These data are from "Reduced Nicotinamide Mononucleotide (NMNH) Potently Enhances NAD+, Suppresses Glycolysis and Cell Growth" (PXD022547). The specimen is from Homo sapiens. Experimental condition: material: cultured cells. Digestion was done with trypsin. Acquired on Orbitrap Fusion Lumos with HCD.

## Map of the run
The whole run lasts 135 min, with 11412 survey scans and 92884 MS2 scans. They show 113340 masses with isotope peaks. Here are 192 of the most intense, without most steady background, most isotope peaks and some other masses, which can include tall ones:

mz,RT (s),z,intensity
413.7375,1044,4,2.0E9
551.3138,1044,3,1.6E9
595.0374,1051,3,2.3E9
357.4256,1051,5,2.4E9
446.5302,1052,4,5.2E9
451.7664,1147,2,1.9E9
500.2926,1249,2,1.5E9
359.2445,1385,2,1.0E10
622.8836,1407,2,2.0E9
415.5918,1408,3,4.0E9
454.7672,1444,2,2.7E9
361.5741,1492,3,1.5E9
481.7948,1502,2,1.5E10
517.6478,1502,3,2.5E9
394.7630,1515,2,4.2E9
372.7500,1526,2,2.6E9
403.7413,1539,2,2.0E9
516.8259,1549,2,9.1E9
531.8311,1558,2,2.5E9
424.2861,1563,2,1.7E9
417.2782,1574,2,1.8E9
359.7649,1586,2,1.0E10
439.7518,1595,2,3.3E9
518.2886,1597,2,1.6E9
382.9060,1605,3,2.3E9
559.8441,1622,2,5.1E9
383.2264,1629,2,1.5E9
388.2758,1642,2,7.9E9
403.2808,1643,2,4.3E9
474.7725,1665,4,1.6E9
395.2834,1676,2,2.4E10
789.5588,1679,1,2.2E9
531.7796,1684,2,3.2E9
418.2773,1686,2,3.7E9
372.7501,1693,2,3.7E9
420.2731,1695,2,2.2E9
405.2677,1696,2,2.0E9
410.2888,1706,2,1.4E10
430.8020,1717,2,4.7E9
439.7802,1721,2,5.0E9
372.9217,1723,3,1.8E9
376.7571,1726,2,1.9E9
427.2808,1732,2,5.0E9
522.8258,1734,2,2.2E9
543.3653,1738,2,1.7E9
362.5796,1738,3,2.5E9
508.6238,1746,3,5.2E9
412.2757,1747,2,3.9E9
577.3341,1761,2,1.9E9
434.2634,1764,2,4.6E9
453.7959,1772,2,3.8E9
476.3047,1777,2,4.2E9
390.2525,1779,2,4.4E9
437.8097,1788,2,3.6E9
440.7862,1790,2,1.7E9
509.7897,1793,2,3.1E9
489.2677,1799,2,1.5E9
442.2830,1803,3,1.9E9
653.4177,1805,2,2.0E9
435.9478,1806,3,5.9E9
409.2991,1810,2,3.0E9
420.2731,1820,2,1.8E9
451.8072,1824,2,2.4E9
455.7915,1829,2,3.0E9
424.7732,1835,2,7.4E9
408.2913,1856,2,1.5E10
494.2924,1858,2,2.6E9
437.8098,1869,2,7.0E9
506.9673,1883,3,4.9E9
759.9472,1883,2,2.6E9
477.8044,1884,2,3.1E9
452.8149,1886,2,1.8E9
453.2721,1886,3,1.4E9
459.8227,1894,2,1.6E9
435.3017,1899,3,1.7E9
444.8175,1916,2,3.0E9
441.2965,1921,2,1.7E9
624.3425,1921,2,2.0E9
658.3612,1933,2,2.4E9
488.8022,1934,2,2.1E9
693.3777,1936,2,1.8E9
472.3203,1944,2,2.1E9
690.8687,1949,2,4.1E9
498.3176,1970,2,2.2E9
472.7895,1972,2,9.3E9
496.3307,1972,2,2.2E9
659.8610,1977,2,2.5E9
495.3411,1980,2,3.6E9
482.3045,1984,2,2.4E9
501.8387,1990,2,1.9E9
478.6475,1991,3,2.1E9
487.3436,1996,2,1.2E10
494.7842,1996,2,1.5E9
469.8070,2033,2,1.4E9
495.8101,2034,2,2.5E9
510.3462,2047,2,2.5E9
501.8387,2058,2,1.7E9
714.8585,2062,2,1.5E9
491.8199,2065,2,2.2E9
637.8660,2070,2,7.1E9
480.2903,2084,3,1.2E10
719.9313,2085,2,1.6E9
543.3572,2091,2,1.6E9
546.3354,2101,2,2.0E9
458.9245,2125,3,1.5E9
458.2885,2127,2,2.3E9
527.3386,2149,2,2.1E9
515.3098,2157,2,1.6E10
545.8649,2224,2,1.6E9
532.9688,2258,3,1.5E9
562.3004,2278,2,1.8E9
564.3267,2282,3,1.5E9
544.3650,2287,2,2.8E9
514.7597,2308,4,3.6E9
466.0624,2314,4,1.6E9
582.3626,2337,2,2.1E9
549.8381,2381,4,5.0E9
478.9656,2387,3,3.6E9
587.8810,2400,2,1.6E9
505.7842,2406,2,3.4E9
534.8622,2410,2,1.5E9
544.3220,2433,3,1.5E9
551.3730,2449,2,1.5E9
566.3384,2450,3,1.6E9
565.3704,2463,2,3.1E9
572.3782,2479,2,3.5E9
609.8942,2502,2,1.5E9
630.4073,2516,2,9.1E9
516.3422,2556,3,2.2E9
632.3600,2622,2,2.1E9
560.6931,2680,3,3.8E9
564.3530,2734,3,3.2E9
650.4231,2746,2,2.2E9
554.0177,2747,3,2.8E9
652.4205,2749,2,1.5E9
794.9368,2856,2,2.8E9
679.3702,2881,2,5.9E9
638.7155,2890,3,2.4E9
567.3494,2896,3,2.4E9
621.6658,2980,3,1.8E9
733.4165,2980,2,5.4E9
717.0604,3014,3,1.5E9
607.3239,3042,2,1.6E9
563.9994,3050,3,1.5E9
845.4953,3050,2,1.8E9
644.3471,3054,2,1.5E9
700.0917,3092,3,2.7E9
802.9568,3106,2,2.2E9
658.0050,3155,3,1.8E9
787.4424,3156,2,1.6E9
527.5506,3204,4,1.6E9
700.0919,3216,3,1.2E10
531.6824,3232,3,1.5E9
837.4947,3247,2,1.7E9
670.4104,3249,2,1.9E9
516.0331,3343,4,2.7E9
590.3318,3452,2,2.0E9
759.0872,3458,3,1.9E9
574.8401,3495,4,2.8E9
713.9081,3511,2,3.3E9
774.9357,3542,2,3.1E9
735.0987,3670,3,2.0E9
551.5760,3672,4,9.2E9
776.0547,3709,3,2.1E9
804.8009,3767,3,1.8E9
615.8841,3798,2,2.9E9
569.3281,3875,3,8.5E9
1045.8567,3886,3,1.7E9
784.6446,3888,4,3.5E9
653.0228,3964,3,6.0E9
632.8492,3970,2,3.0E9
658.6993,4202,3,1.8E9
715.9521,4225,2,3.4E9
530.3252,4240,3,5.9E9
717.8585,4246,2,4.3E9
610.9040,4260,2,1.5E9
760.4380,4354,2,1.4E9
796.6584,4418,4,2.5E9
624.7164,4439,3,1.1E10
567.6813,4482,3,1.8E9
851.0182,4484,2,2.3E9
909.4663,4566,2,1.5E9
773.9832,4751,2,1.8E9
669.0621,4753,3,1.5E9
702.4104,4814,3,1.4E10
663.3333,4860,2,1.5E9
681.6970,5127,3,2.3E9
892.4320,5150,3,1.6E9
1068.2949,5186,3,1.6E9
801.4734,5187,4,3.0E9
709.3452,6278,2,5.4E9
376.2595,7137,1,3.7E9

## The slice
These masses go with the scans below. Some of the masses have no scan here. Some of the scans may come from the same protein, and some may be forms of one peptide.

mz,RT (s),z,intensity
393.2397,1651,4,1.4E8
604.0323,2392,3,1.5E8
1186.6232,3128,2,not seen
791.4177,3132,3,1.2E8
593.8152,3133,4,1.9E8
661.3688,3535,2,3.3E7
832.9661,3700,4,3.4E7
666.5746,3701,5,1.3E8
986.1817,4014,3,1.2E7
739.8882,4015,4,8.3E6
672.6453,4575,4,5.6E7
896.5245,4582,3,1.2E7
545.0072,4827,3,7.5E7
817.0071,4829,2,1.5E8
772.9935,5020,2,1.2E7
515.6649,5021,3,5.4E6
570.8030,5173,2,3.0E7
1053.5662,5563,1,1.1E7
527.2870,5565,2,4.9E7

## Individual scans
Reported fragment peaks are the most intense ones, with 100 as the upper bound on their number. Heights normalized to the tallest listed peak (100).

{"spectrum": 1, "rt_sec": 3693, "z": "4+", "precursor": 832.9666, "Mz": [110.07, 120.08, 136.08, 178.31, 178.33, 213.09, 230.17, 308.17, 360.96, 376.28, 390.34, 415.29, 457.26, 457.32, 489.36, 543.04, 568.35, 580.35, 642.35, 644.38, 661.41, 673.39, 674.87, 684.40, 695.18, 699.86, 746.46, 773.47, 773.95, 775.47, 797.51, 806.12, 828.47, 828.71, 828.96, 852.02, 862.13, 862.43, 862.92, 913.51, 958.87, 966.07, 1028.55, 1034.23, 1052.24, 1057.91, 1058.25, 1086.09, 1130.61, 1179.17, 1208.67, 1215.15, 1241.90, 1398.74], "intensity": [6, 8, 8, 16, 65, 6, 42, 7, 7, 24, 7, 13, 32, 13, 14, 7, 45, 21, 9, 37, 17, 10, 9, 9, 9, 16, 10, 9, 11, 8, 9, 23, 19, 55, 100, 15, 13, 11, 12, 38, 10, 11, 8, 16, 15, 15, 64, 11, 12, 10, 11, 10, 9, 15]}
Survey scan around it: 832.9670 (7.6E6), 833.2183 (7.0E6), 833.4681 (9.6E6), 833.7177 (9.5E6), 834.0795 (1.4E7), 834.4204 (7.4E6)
Proposed sequence: [TMT6plex]-ARPFPDGLAEDIDK[TMT6plex]GEVSARQELK[TMT6plex] 90%
Ion assignments: 120.08 -> imm F, 230.17 -> cleaved tag, 376.28 -> y1, 415.29 -> int K[TMT6plex]G, 457.26 -> b6++, 489.36 -> y2, 568.35 -> y11+++, 580.35 -> y8++, 642.35 -> b10++, 644.38 -> y13+++, 673.39 -> y10++, 684.40 -> b4-NH3, 699.86 -> b11++, 746.46 -> y4, 806.12 -> y18+++, 828.47 -> precursor-H2O++++, 828.71 -> precursor-NH3++++, 828.96 -> precursor-NH3++++ isotope, 852.02 -> y11++, 913.51 -> b6, 966.07 -> y13++, 1208.67 -> y18++

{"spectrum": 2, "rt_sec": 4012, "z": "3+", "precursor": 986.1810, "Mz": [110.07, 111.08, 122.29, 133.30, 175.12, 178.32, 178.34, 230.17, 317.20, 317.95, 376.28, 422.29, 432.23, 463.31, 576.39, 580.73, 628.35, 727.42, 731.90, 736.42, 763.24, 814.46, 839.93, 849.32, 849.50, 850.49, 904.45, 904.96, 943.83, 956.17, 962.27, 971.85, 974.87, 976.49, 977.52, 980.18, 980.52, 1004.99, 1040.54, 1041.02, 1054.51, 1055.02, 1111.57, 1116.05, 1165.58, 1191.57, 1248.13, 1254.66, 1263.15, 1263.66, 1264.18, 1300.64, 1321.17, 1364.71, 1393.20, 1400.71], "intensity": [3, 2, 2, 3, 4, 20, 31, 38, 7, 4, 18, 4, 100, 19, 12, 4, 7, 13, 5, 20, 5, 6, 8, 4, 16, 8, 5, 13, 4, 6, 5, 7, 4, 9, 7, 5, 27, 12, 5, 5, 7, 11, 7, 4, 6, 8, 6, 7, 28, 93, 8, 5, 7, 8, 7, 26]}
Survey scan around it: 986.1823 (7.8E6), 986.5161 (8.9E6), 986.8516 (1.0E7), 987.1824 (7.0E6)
Proposed sequence: [TMT6plex]-SDPVVSYRETVSEESNVLC[Carbamidomethyl]LSK[TMT6plex] 99%
Ion assignments: 230.17 -> cleaved tag, 317.20 -> b1, 376.28 -> y1, 432.23 -> b2, 463.31 -> y2, 576.39 -> y3, 628.35 -> b4, 727.42 -> b5, 731.90 -> b11++, 736.42 -> y4, 814.46 -> b6, 839.93 -> b13++, 849.50 -> y5, 904.45 -> b14++, 977.52 -> b7, 980.18 -> precursor-H2O+++, 980.52 -> precursor-NH3+++, 1004.99 -> b16++, 1054.51 -> b17++, 1254.66 -> y20-NH3++, 1263.15 -> y20++

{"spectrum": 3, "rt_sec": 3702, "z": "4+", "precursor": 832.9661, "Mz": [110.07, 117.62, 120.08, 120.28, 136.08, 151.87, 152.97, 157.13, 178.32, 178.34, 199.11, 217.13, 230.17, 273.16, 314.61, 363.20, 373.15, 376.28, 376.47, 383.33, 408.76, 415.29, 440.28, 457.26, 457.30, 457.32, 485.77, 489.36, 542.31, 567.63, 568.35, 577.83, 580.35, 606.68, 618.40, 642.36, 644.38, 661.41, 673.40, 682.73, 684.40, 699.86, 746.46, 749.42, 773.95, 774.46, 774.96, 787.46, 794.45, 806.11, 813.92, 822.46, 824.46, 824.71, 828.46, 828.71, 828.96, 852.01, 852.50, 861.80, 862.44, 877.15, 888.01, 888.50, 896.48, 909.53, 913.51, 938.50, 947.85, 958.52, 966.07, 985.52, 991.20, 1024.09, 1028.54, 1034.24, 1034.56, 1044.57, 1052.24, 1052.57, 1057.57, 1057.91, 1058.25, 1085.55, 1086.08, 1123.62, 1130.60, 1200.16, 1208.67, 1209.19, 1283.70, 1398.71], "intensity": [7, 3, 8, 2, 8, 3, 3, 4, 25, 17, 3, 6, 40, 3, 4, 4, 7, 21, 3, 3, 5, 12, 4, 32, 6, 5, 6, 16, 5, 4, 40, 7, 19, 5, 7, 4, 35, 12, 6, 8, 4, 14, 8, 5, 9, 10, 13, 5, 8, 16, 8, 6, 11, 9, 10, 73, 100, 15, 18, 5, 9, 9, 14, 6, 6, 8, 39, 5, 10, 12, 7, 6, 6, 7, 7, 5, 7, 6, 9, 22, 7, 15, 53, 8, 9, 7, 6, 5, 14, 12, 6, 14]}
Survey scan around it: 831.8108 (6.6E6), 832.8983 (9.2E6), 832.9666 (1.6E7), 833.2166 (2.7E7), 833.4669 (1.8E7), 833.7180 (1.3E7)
Same precursor as scan 1 and at about the same time. Shared peaks include that scan's y8++, y10++, y11++, y11+++, y13++, y13+++, y18++ and y18+++.
Proposed sequence: [TMT6plex]-ARPFPDGLAEDIDK[TMT6plex]GEVSARQELK[TMT6plex] 99%
Ion assignments: 120.08 -> imm F, 230.17 -> cleaved tag, 376.28 -> y1, 415.29 -> int K[TMT6plex]G, 440.28 -> b2-NH3, 457.26 -> b6++, 457.30 -> b2, 485.77 -> b7++, 489.36 -> y2, 542.31 -> b8++, 568.35 -> y11+++, 577.83 -> b9++, 580.35 -> y8++, 606.68 -> y12+++, 618.40 -> y3, 642.36 -> b10++, 644.38 -> y13+++, 673.40 -> y10++, 682.73 -> y14+++, 684.40 -> b4-NH3, 699.86 -> b11++, 746.46 -> y4, 749.42 -> y16+++, 806.11 -> y18+++, 813.92 -> b13++, 828.46 -> precursor-H2O++++, 828.71 -> precursor-NH3++++, 828.96 -> precursor-NH3++++ isotope, 852.01 -> y11++, 861.80 -> b20+++, 896.48 -> b6-NH3, 909.53 -> y12++, 913.51 -> b6, 966.07 -> y13++, 1123.62 -> y16++, 1200.16 -> y18-NH3++, 1208.67 -> y18++, 1283.70 -> b10, 1398.71 -> b11

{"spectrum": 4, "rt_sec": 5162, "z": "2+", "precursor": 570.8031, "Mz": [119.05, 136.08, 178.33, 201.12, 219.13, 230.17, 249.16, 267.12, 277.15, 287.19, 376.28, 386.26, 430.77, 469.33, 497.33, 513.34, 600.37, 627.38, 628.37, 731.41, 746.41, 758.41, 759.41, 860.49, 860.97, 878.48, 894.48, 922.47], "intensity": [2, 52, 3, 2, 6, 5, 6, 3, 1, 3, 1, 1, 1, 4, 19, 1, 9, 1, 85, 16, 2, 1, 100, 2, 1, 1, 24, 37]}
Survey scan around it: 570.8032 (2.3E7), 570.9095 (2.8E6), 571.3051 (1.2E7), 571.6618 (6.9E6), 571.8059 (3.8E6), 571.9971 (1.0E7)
Proposed sequence: [TMT6plex]-GPLMMYIS 98%
Ion assignments: 136.08 -> imm Y, 201.12 -> y2-H2O, 219.13 -> y2, 230.17 -> cleaved tag, 249.16 -> int YI-CO, 277.15 -> int YI, 287.19 -> b1, 469.33 -> a3, 497.33 -> b3, 600.37 -> a4, 628.37 -> b4, 731.41 -> a5, 759.41 -> b5, 894.48 -> a6, 922.47 -> b6

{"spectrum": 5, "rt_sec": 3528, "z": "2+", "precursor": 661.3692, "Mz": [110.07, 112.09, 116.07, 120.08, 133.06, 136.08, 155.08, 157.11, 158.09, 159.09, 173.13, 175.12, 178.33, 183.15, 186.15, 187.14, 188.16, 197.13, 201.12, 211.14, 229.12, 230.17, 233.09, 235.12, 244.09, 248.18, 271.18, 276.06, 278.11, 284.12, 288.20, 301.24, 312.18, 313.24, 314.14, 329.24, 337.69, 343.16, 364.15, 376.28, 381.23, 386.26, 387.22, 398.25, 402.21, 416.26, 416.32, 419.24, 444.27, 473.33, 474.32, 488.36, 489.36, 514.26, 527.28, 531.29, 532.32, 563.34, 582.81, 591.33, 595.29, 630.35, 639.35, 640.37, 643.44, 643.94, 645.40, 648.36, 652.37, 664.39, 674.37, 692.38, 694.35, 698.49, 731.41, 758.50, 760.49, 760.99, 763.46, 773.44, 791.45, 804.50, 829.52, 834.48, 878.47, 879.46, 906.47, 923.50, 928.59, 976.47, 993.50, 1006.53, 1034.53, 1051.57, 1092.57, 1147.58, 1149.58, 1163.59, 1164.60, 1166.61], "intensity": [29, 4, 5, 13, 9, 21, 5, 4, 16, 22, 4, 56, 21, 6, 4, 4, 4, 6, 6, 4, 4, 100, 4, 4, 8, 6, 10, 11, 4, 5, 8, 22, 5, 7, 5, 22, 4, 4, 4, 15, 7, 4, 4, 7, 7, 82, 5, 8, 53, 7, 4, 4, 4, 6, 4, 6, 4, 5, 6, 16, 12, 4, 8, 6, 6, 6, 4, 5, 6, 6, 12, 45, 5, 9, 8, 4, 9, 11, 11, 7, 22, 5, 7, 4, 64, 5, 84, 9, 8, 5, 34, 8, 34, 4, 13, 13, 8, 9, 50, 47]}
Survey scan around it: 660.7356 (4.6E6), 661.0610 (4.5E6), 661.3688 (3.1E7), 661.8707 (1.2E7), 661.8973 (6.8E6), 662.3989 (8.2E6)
Proposed sequence: [TMT6plex]-VN[Deamidated]FTVDQIR 99%
Ion assignments: 112.09 -> imm R-NH3, 120.08 -> imm F, 157.11 -> y1-H2O, 158.09 -> y1-NH3, 173.13 -> int TV-CO, 175.12 -> y1, 201.12 -> int TV, 230.17 -> cleaved tag, 244.09 -> int DQ, 271.18 -> y2-NH3, 288.20 -> y2, 301.24 -> a1, 329.24 -> b1, 343.16 -> int VDQ, 364.15 -> int N[Deamidated]FT, 398.25 -> y3-H2O, 416.26 -> y3, 444.27 -> b2, 514.26 -> y4-NH3, 531.29 -> y4, 563.34 -> a3, 591.33 -> b3, 630.35 -> y5, 652.37 -> precursor-H2O++, 664.39 -> a4, 674.37 -> b4-H2O, 692.38 -> b4, 731.41 -> y6, 763.46 -> a5, 773.44 -> b5-H2O, 791.45 -> b5, 878.47 -> y7, 906.47 -> b6, 976.47 -> y8-NH3, 993.50 -> y8, 1006.53 -> a7, 1034.53 -> b7

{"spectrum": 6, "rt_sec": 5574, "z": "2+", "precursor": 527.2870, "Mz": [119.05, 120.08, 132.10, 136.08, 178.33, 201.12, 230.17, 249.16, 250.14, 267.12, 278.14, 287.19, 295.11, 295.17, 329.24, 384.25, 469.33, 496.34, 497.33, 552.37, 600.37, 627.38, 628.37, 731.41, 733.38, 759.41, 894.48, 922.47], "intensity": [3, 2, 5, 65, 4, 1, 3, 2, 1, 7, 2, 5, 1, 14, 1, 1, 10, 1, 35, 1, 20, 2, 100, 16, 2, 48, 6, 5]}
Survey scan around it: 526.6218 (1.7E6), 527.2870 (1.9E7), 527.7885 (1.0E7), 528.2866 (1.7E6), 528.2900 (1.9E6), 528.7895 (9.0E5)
Relative to scan 4, this peptide measures about 87.03 Da lighter. Recurring here: that scan's b1, b3, b4, b5 and b6. Moved by the same mass: that scan's y2 to 132.10 (y1 here).
Proposed sequence: [TMT6plex]-GPLMMYI 99%
Ion assignments: 132.10 -> y1, 136.08 -> imm Y, 230.17 -> cleaved tag, 267.12 -> int MY-CO, 287.19 -> b1, 295.11 -> int MY, 295.17 -> y2, 384.25 -> b2, 469.33 -> a3, 497.33 -> b3, 600.37 -> a4, 628.37 -> b4, 731.41 -> a5, 759.41 -> b5, 894.48 -> a6, 922.47 -> b6

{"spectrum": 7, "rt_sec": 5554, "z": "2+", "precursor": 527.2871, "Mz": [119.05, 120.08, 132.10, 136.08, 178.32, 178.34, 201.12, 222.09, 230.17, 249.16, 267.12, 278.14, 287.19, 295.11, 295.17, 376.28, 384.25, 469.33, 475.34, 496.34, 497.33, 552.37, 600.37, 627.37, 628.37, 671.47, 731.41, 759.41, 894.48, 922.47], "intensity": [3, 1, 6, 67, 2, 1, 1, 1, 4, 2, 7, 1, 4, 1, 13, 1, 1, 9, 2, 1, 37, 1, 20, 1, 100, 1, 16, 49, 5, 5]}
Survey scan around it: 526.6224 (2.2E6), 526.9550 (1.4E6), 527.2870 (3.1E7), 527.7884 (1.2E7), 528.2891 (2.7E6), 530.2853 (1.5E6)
Same precursor as scan 6 and at about the same time. Shared peaks include that scan's b1, b2, b3, b4, b5, b6, y1 and y2.
Proposed sequence: [TMT6plex]-GPLMMYI 99%
Ion assignments: 132.10 -> y1, 136.08 -> imm Y, 230.17 -> cleaved tag, 267.12 -> int MY-CO, 287.19 -> b1, 295.11 -> int MY, 295.17 -> y2, 384.25 -> b2, 469.33 -> a3, 497.33 -> b3, 600.37 -> a4, 628.37 -> b4, 731.41 -> a5, 759.41 -> b5, 894.48 -> a6, 922.47 -> b6

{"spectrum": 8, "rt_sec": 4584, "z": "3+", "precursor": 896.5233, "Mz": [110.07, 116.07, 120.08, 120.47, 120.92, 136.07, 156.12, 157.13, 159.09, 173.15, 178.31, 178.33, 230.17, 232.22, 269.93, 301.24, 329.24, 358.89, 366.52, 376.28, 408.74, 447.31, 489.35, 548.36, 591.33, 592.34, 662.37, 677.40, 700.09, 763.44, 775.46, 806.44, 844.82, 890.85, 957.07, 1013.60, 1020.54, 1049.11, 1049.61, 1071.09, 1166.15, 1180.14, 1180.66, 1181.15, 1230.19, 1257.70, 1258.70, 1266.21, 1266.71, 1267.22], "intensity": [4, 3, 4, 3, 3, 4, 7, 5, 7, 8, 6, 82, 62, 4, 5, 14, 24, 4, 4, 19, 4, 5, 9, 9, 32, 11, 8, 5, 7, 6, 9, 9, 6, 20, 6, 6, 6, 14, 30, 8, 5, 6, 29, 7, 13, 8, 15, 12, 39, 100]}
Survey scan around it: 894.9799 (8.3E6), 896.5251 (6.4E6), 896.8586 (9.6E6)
Proposed sequence: [TMT6plex]-VFDAIMNFK[TMT6plex]K[TMT6plex]EETAK[TMT6plex] 99%
Ion assignments: 120.08 -> imm F, 230.17 -> cleaved tag, 301.24 -> a1, 329.24 -> b1, 376.28 -> y1, 447.31 -> y2, 548.36 -> y3, 591.33 -> b3, 662.37 -> b4, 677.40 -> y4, 775.46 -> b5, 806.44 -> y5, 890.85 -> precursor-NH3+++, 957.07 -> y10++, 1013.60 -> y11++, 1020.54 -> b7, 1049.11 -> y12++, 1049.61 -> y12++ isotope

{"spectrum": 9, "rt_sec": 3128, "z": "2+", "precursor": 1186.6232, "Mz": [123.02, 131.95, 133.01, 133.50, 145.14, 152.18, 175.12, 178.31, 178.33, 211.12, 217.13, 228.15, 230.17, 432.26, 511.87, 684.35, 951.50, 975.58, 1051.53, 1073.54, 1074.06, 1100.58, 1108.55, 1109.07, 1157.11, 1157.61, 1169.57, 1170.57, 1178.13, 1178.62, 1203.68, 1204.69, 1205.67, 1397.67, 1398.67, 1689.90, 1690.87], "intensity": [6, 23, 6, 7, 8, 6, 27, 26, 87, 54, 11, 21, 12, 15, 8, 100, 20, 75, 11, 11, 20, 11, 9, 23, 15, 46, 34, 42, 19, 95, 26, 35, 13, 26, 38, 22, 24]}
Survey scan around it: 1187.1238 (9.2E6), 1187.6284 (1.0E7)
Proposed sequence: ARPFPDGLAEDIDK[TMT6plex]GEVSAR 90%
Ion assignments: 175.12 -> y1, 211.12 -> b2-NH3, 228.15 -> b2, 230.17 -> cleaved tag, 432.26 -> y4, 684.35 -> b6, 975.58 -> y7, 1169.57 -> b11, 1170.57 -> b11 isotope, 1178.13 -> precursor-NH3++, 1203.68 -> y9, 1204.69 -> y9 isotope, 1397.67 -> b13, 1398.67 -> b13 isotope

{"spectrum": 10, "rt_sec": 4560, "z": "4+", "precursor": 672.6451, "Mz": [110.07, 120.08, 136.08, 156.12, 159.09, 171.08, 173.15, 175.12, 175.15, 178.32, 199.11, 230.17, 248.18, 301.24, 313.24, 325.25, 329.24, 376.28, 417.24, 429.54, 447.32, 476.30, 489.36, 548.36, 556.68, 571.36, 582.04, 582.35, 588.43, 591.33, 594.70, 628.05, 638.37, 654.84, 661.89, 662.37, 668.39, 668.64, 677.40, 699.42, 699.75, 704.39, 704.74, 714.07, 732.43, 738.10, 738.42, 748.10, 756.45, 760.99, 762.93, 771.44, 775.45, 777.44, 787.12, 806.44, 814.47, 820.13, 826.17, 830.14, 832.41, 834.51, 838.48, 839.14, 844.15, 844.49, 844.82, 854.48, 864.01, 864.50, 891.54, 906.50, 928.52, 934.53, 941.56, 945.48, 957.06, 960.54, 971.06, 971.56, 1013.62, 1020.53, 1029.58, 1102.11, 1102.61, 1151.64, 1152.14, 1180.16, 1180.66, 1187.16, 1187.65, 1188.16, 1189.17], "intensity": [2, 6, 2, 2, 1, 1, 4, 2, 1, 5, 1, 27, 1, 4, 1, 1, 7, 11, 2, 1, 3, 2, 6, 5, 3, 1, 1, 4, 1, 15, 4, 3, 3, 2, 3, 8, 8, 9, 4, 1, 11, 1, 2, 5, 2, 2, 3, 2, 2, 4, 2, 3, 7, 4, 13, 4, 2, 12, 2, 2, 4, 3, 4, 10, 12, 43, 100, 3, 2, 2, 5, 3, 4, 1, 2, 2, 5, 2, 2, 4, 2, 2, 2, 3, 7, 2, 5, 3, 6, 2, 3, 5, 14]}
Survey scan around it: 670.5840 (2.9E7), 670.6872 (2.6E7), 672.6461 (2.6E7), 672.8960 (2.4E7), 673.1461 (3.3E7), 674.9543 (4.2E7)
The same neutral mass as scan 8, at another charge and at about the same time. Recurring here: scan 8's b7, y1, y2, y3, y4, y5, y10++ and y11++.
Proposed sequence: [TMT6plex]-VFDAIMNFK[TMT6plex]K[TMT6plex]EETAK[TMT6plex] 99%
Ion assignments: 120.08 -> imm F, 230.17 -> cleaved tag, 301.24 -> a1, 329.24 -> b1, 376.28 -> y1, 447.32 -> y2, 476.30 -> b2, 548.36 -> y3, 556.68 -> y8+++, 582.35 -> y6++, 591.33 -> b3, 594.70 -> y9+++, 628.05 -> b10+++, 638.37 -> y10+++, 662.37 -> b4, 668.39 -> precursor-NH3++++, 668.64 -> precursor-NH3++++ isotope, 677.40 -> y4, 699.75 -> y12+++, 714.07 -> b12+++, 738.10 -> y13+++, 760.99 -> y7++, 762.93 -> b9++, 771.44 -> b14+++, 775.45 -> b5, 787.12 -> y14+++, 806.44 -> y5, 834.51 -> y8++, 891.54 -> y9++, 906.50 -> b6, 941.56 -> b10++, 957.06 -> y10++, 1013.62 -> y11++, 1020.53 -> b7, 1180.16 -> y14++, 1180.66 -> y14++ isotope

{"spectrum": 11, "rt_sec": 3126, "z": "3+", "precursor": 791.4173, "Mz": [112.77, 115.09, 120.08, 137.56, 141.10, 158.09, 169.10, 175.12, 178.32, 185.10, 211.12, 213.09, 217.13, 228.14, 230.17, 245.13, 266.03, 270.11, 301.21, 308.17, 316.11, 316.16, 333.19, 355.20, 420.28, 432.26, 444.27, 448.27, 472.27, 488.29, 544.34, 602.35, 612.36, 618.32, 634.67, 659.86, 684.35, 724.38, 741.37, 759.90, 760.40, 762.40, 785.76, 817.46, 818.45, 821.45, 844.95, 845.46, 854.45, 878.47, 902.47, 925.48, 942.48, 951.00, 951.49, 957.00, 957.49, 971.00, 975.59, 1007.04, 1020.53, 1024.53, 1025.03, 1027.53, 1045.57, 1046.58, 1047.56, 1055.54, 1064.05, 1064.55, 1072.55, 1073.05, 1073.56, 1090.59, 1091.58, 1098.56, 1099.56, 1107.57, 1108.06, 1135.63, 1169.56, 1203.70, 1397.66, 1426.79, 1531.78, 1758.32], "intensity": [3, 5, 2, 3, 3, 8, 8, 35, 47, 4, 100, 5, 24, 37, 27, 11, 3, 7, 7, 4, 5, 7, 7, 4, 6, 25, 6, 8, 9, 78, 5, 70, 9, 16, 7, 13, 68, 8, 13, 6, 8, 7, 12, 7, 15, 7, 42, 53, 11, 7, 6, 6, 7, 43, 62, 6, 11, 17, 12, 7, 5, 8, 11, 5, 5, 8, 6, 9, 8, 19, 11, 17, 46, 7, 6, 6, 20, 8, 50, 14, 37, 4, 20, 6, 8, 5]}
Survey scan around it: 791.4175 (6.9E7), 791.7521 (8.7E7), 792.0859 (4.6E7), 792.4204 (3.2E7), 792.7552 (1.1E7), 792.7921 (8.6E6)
The same neutral mass as scan 9, in a different charge state and at about the same time. Shared peaks include that scan's b2, b6, b11, b13, y1, y4, y7 and y9.
Proposed sequence: ARPFPDGLAEDIDK[TMT6plex]GEVSAR 99%
Ion assignments: 120.08 -> imm F, 158.09 -> y1-NH3, 175.12 -> y1, 211.12 -> b2-NH3, 213.09 -> int PD, 217.13 -> int PF-CO, 228.14 -> b2, 230.17 -> cleaved tag, 245.13 -> int PF, 270.11 -> int PDG, 308.17 -> b3-NH3, 316.11 -> int AED, 316.16 -> y3-NH3, 333.19 -> y3, 432.26 -> y4, 444.27 -> a4, 472.27 -> b4, 488.29 -> y7++, 602.35 -> y9++, 618.32 -> y6, 659.86 -> y10++, 684.35 -> b6, 724.38 -> y11++, 741.37 -> b7, 759.90 -> y12++, 844.95 -> y14++, 845.46 -> y14++ isotope, 854.45 -> b8, 902.47 -> y15++, 925.48 -> b9, 942.48 -> y16-NH3++, 951.00 -> y16++, 951.49 -> y16++ isotope, 971.00 -> b16++, 975.59 -> y7, 1020.53 -> b17++, 1024.53 -> y17++, 1025.03 -> y17++ isotope, 1055.54 -> b18-NH3++, 1064.05 -> b18++, 1064.55 -> y18-NH3++, 1073.05 -> y18++, 1099.56 -> b19++, 1169.56 -> b11, 1203.70 -> y9, 1397.66 -> b13

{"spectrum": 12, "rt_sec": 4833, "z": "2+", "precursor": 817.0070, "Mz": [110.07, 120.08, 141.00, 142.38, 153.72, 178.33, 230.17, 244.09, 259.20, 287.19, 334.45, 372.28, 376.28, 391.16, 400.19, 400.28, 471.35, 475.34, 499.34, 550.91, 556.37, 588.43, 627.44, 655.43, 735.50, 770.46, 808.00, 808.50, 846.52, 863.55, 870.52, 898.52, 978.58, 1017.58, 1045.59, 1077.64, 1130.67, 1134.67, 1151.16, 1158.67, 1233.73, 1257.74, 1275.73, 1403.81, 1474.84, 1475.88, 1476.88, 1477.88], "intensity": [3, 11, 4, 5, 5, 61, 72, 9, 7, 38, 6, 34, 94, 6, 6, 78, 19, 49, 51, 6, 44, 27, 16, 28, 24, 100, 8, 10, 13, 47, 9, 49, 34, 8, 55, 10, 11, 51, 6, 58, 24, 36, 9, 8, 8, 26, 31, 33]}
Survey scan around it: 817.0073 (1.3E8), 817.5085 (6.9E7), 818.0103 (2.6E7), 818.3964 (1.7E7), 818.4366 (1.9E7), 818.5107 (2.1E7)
Proposed sequence: [TMT6plex]-GLVGVDQFLVK[TMT6plex] 99%
Ion assignments: 120.08 -> imm F, 230.17 -> cleaved tag, 244.09 -> int DQ, 259.20 -> a1, 287.19 -> b1, 372.28 -> a2, 376.28 -> y1, 400.28 -> b2, 471.35 -> a3, 475.34 -> y2, 499.34 -> b3, 556.37 -> b4, 588.43 -> y3, 627.44 -> a5, 655.43 -> b5, 735.50 -> y4, 770.46 -> b6, 808.00 -> precursor-H2O++, 808.50 -> precursor-NH3++, 846.52 -> y5-NH3, 863.55 -> y5, 870.52 -> a7, 898.52 -> b7, 978.58 -> y6, 1045.59 -> b8, 1077.64 -> y7, 1134.67 -> y8, 1158.67 -> b9, 1233.73 -> y9, 1257.74 -> b10

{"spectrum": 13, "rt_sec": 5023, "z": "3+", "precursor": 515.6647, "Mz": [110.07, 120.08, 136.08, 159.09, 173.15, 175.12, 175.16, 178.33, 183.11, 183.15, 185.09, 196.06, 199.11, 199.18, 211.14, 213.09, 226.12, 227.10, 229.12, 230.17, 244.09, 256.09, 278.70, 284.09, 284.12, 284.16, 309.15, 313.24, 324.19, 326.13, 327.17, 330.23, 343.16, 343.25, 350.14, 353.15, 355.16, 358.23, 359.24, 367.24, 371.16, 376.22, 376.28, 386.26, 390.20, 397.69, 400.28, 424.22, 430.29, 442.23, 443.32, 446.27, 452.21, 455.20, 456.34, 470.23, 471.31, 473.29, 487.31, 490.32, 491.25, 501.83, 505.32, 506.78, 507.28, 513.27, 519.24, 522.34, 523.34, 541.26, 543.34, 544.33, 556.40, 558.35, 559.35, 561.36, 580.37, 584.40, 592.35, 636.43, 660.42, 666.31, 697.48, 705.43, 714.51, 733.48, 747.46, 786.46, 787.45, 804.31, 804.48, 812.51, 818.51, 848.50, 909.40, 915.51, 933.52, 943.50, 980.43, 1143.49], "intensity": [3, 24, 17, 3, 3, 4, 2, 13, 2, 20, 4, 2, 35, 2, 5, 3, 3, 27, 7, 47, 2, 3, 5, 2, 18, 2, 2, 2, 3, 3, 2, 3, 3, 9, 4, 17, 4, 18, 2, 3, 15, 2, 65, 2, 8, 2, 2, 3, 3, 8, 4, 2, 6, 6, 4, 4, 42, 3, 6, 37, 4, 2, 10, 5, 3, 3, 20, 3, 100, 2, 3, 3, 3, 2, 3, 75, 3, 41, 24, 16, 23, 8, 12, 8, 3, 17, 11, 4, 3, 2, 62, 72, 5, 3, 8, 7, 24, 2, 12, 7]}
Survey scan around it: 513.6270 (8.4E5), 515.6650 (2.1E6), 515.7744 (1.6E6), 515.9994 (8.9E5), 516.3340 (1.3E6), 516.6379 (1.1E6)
Proposed sequence: [TMT6plex]-QLILDPIFK[TMT6plex] 99%
Ion assignments: 120.08 -> imm F, 230.17 -> cleaved tag, 330.23 -> a1, 358.23 -> b1, 367.24 -> y4++, 376.28 -> y1, 443.32 -> a2, 471.31 -> b2, 523.34 -> y2, 556.40 -> a3, 584.40 -> b3, 636.43 -> y3, 697.48 -> b4, 733.48 -> y4, 812.51 -> b5, 848.50 -> y5

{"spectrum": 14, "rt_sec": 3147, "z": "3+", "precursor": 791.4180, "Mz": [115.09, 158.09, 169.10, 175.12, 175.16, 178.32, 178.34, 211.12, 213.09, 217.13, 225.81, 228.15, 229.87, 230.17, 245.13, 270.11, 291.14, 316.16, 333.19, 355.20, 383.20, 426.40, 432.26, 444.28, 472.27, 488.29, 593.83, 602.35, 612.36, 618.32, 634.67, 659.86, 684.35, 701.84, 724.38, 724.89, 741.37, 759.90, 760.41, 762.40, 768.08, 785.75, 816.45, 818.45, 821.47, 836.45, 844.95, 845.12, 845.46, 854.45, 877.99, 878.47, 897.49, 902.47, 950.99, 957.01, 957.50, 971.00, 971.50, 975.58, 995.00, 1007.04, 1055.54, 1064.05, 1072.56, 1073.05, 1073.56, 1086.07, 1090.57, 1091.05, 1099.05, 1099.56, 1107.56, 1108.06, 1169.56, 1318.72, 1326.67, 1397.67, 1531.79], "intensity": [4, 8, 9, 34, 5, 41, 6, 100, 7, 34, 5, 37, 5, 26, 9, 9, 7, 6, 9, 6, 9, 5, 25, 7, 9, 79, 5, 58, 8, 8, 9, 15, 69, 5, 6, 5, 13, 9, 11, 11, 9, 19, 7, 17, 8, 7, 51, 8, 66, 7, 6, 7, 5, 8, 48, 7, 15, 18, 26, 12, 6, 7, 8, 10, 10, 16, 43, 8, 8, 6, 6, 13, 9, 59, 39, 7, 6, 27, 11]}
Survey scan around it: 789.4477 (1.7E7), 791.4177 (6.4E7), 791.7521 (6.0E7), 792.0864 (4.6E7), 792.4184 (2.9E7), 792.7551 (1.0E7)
Same neutral mass as scan 9, at another charge and at about the same time. Shared peaks include that scan's b2, b6, b11, b13, y1, y4 and y7.
Proposed sequence: ARPFPDGLAEDIDK[TMT6plex]GEVSAR 99%
Ion assignments: 158.09 -> y1-NH3, 175.12 -> y1, 211.12 -> b2-NH3, 213.09 -> int PD, 217.13 -> int PF-CO, 228.15 -> b2, 230.17 -> cleaved tag, 245.13 -> int PF, 270.11 -> int PDG, 316.16 -> y3-NH3, 333.19 -> y3, 383.20 -> int PDGL, 432.26 -> y4, 444.28 -> a4, 472.27 -> b4, 488.29 -> y7++, 602.35 -> y9++, 618.32 -> y6, 659.86 -> y10++, 684.35 -> b6, 724.38 -> y11++, 741.37 -> b7, 759.90 -> y12++, 760.41 -> y12++ isotope, 844.95 -> y14++, 845.46 -> y14++ isotope, 854.45 -> b8, 902.47 -> y15++, 950.99 -> y16++, 971.00 -> b16++, 971.50 -> b16++ isotope, 975.58 -> y7, 1055.54 -> b18-NH3++, 1064.05 -> b18++, 1073.05 -> y18++, 1091.05 -> b19-NH3++, 1099.56 -> b19++, 1169.56 -> b11, 1318.72 -> y10, 1397.67 -> b13

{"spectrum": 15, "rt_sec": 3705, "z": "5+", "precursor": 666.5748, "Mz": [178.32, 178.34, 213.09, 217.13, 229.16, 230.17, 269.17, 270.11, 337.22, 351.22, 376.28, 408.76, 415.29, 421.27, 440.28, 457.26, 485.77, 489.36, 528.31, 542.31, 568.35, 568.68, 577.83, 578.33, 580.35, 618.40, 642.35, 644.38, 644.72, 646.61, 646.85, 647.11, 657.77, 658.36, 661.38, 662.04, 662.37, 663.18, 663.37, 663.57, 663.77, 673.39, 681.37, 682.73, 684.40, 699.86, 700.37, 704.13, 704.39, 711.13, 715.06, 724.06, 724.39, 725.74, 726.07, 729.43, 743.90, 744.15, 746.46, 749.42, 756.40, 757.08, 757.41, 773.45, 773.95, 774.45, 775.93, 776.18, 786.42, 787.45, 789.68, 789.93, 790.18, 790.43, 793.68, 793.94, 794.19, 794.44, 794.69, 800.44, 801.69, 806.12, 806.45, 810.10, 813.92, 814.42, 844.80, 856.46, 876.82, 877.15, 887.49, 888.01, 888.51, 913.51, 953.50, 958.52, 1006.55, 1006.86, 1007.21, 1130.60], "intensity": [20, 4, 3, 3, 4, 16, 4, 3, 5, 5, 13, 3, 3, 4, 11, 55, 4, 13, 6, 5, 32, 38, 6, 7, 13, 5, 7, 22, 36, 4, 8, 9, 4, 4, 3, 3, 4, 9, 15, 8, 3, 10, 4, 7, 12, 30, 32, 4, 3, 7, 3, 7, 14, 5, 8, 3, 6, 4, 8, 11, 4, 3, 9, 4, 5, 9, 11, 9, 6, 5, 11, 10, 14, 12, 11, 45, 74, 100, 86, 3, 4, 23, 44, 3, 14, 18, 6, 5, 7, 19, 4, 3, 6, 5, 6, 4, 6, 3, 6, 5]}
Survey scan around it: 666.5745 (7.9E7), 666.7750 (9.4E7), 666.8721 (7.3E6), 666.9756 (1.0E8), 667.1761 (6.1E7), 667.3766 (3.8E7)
Same neutral mass as scan 1, in a different charge state and at about the same time. Shared peaks include that scan's y1, y2, y4, y8++, y10++, y11+++, y13+++ and y18+++.
Proposed sequence: [TMT6plex]-ARPFPDGLAEDIDK[TMT6plex]GEVSARQELK[TMT6plex] 99%
Ion assignments: 229.16 -> b2++, 230.17 -> cleaved tag, 269.17 -> b3-NH3++, 270.11 -> int PDG, 351.22 -> b4++, 376.28 -> y1, 440.28 -> b2-NH3, 457.26 -> b6++, 485.77 -> b7++, 489.36 -> y2, 542.31 -> b8++, 568.35 -> y11+++, 568.68 -> y11+++ isotope, 577.83 -> b9++, 578.33 -> b9++ isotope, 580.35 -> y8++, 618.40 -> y3, 642.35 -> b10++, 644.38 -> y13+++, 644.72 -> y13+++ isotope, 662.04 -> b14+++, 662.37 -> b14+++ isotope, 663.18 -> precursor-NH3^5, 663.37 -> precursor-NH3^5 isotope, 663.57 -> precursor-NH3^5 2nd isotope, 663.77 -> precursor-NH3^5 3rd isotope, 673.39 -> y10++, 682.73 -> y14+++, 684.40 -> b4-NH3, 699.86 -> b11++, 700.37 -> b11++ isotope, 724.06 -> b16+++, 724.39 -> b16+++ isotope, 725.74 -> y15+++, 726.07 -> y15+++ isotope, 729.43 -> y4-NH3, 746.46 -> y4, 749.42 -> y16+++, 756.40 -> b12++, 757.08 -> b17+++, 806.12 -> y18+++, 806.45 -> y18+++ isotope, 813.92 -> b13++, 814.42 -> b13++ isotope, 876.82 -> y20+++, 877.15 -> y20+++ isotope, 913.51 -> b6, 953.50 -> b7-NH3

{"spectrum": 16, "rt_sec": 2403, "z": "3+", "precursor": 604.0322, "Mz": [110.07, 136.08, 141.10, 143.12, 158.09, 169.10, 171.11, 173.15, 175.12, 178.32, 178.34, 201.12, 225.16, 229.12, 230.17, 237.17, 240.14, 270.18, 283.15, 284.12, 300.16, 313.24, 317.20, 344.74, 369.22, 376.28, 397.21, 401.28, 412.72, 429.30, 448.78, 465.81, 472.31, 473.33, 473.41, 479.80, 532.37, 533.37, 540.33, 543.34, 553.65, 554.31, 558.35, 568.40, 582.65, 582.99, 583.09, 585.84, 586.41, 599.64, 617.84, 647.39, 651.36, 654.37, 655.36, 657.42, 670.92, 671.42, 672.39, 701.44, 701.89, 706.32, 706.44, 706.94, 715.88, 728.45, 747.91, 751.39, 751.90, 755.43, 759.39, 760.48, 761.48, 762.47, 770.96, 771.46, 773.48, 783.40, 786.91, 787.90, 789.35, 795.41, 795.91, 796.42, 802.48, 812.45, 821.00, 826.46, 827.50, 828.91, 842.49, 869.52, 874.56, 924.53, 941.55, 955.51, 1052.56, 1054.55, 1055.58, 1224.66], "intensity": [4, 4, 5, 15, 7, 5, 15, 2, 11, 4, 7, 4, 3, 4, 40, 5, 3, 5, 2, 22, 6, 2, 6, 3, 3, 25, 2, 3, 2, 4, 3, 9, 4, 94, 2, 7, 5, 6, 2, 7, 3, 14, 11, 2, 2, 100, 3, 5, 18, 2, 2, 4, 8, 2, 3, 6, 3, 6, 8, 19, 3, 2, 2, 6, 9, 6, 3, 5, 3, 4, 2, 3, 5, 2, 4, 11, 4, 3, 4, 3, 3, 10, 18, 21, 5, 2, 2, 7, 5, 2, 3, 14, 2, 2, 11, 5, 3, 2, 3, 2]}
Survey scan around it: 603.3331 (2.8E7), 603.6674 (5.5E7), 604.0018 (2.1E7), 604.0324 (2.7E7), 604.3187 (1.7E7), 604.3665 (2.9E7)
Proposed sequence: VAVEAK[TMT6plex]NPADLPK[TMT6plex] 99%
Ion assignments: 143.12 -> a2, 171.11 -> b2, 230.17 -> cleaved tag, 237.17 -> y2++, 270.18 -> b3, 284.12 -> int PAD, 300.16 -> int AVE, 376.28 -> y1, 397.21 -> int PADL, 473.33 -> y2, 540.33 -> int EAK[TMT6plex]-H2O, 543.34 -> int AK[TMT6plex]N, 558.35 -> int EAK[TMT6plex], 568.40 -> y3-H2O, 586.41 -> y3, 657.42 -> int VEAK[TMT6plex], 670.92 -> y8++, 672.39 -> int EAK[TMT6plex]N, 701.44 -> y4, 706.44 -> y9++, 770.96 -> y10++, 869.52 -> y6, 924.53 -> b7-NH3, 941.55 -> b7

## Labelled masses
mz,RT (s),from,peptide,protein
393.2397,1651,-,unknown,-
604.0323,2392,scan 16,VAVEAK[TMT6plex]NPADLPK[TMT6plex],EEF2
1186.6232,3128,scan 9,ARPFPDGLAEDIDK[TMT6plex]GEVSAR,EEF2
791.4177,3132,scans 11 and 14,ARPFPDGLAEDIDK[TMT6plex]GEVSAR,EEF2
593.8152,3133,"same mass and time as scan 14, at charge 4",ARPFPDGLAEDIDK[TMT6plex]GEVSAR,EEF2
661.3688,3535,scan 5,[TMT6plex]-VN[Deamidated]FTVDQIR,EEF2
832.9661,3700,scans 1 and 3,[TMT6plex]-ARPFPDGLAEDIDK[TMT6plex]GEVSARQELK[TMT6plex],EEF2
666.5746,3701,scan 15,[TMT6plex]-ARPFPDGLAEDIDK[TMT6plex]GEVSARQELK[TMT6plex],EEF2
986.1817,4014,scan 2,[TMT6plex]-SDPVVSYRETVSEESNVLC[Carbamidomethyl]LSK[TMT6plex],EEF2
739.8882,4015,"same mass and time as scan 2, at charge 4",[TMT6plex]-SDPVVSYRETVSEESNVLC[Carbamidomethyl]LSK[TMT6plex],EEF2
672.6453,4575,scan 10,[TMT6plex]-VFDAIMNFK[TMT6plex]K[TMT6plex]EETAK[TMT6plex],EEF2
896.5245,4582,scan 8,[TMT6plex]-VFDAIMNFK[TMT6plex]K[TMT6plex]EETAK[TMT6plex],EEF2
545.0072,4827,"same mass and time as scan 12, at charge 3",[TMT6plex]-GLVGVDQFLVK[TMT6plex],EEF2
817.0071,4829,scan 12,[TMT6plex]-GLVGVDQFLVK[TMT6plex],EEF2
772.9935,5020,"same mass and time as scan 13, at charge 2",[TMT6plex]-QLILDPIFK[TMT6plex],EEF2
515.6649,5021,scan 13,[TMT6plex]-QLILDPIFK[TMT6plex],EEF2
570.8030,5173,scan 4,[TMT6plex]-GPLMMYIS,EEF2
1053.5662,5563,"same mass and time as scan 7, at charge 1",[TMT6plex]-GPLMMYI,EEF2
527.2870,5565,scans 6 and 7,[TMT6plex]-GPLMMYI,EEF2

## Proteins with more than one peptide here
- Scans 1, 2, 3, 4, 5, 6, 7, 8, 9, 10, 11, 12, 13, 14, 15 and 16: 10 peptides of Elongation factor 2 (EEF2, P13639). These scans cover residues 2-10, 291-314, 392-399, 471-481, 507-519, 573-594 and 606-629 of its 858 residues.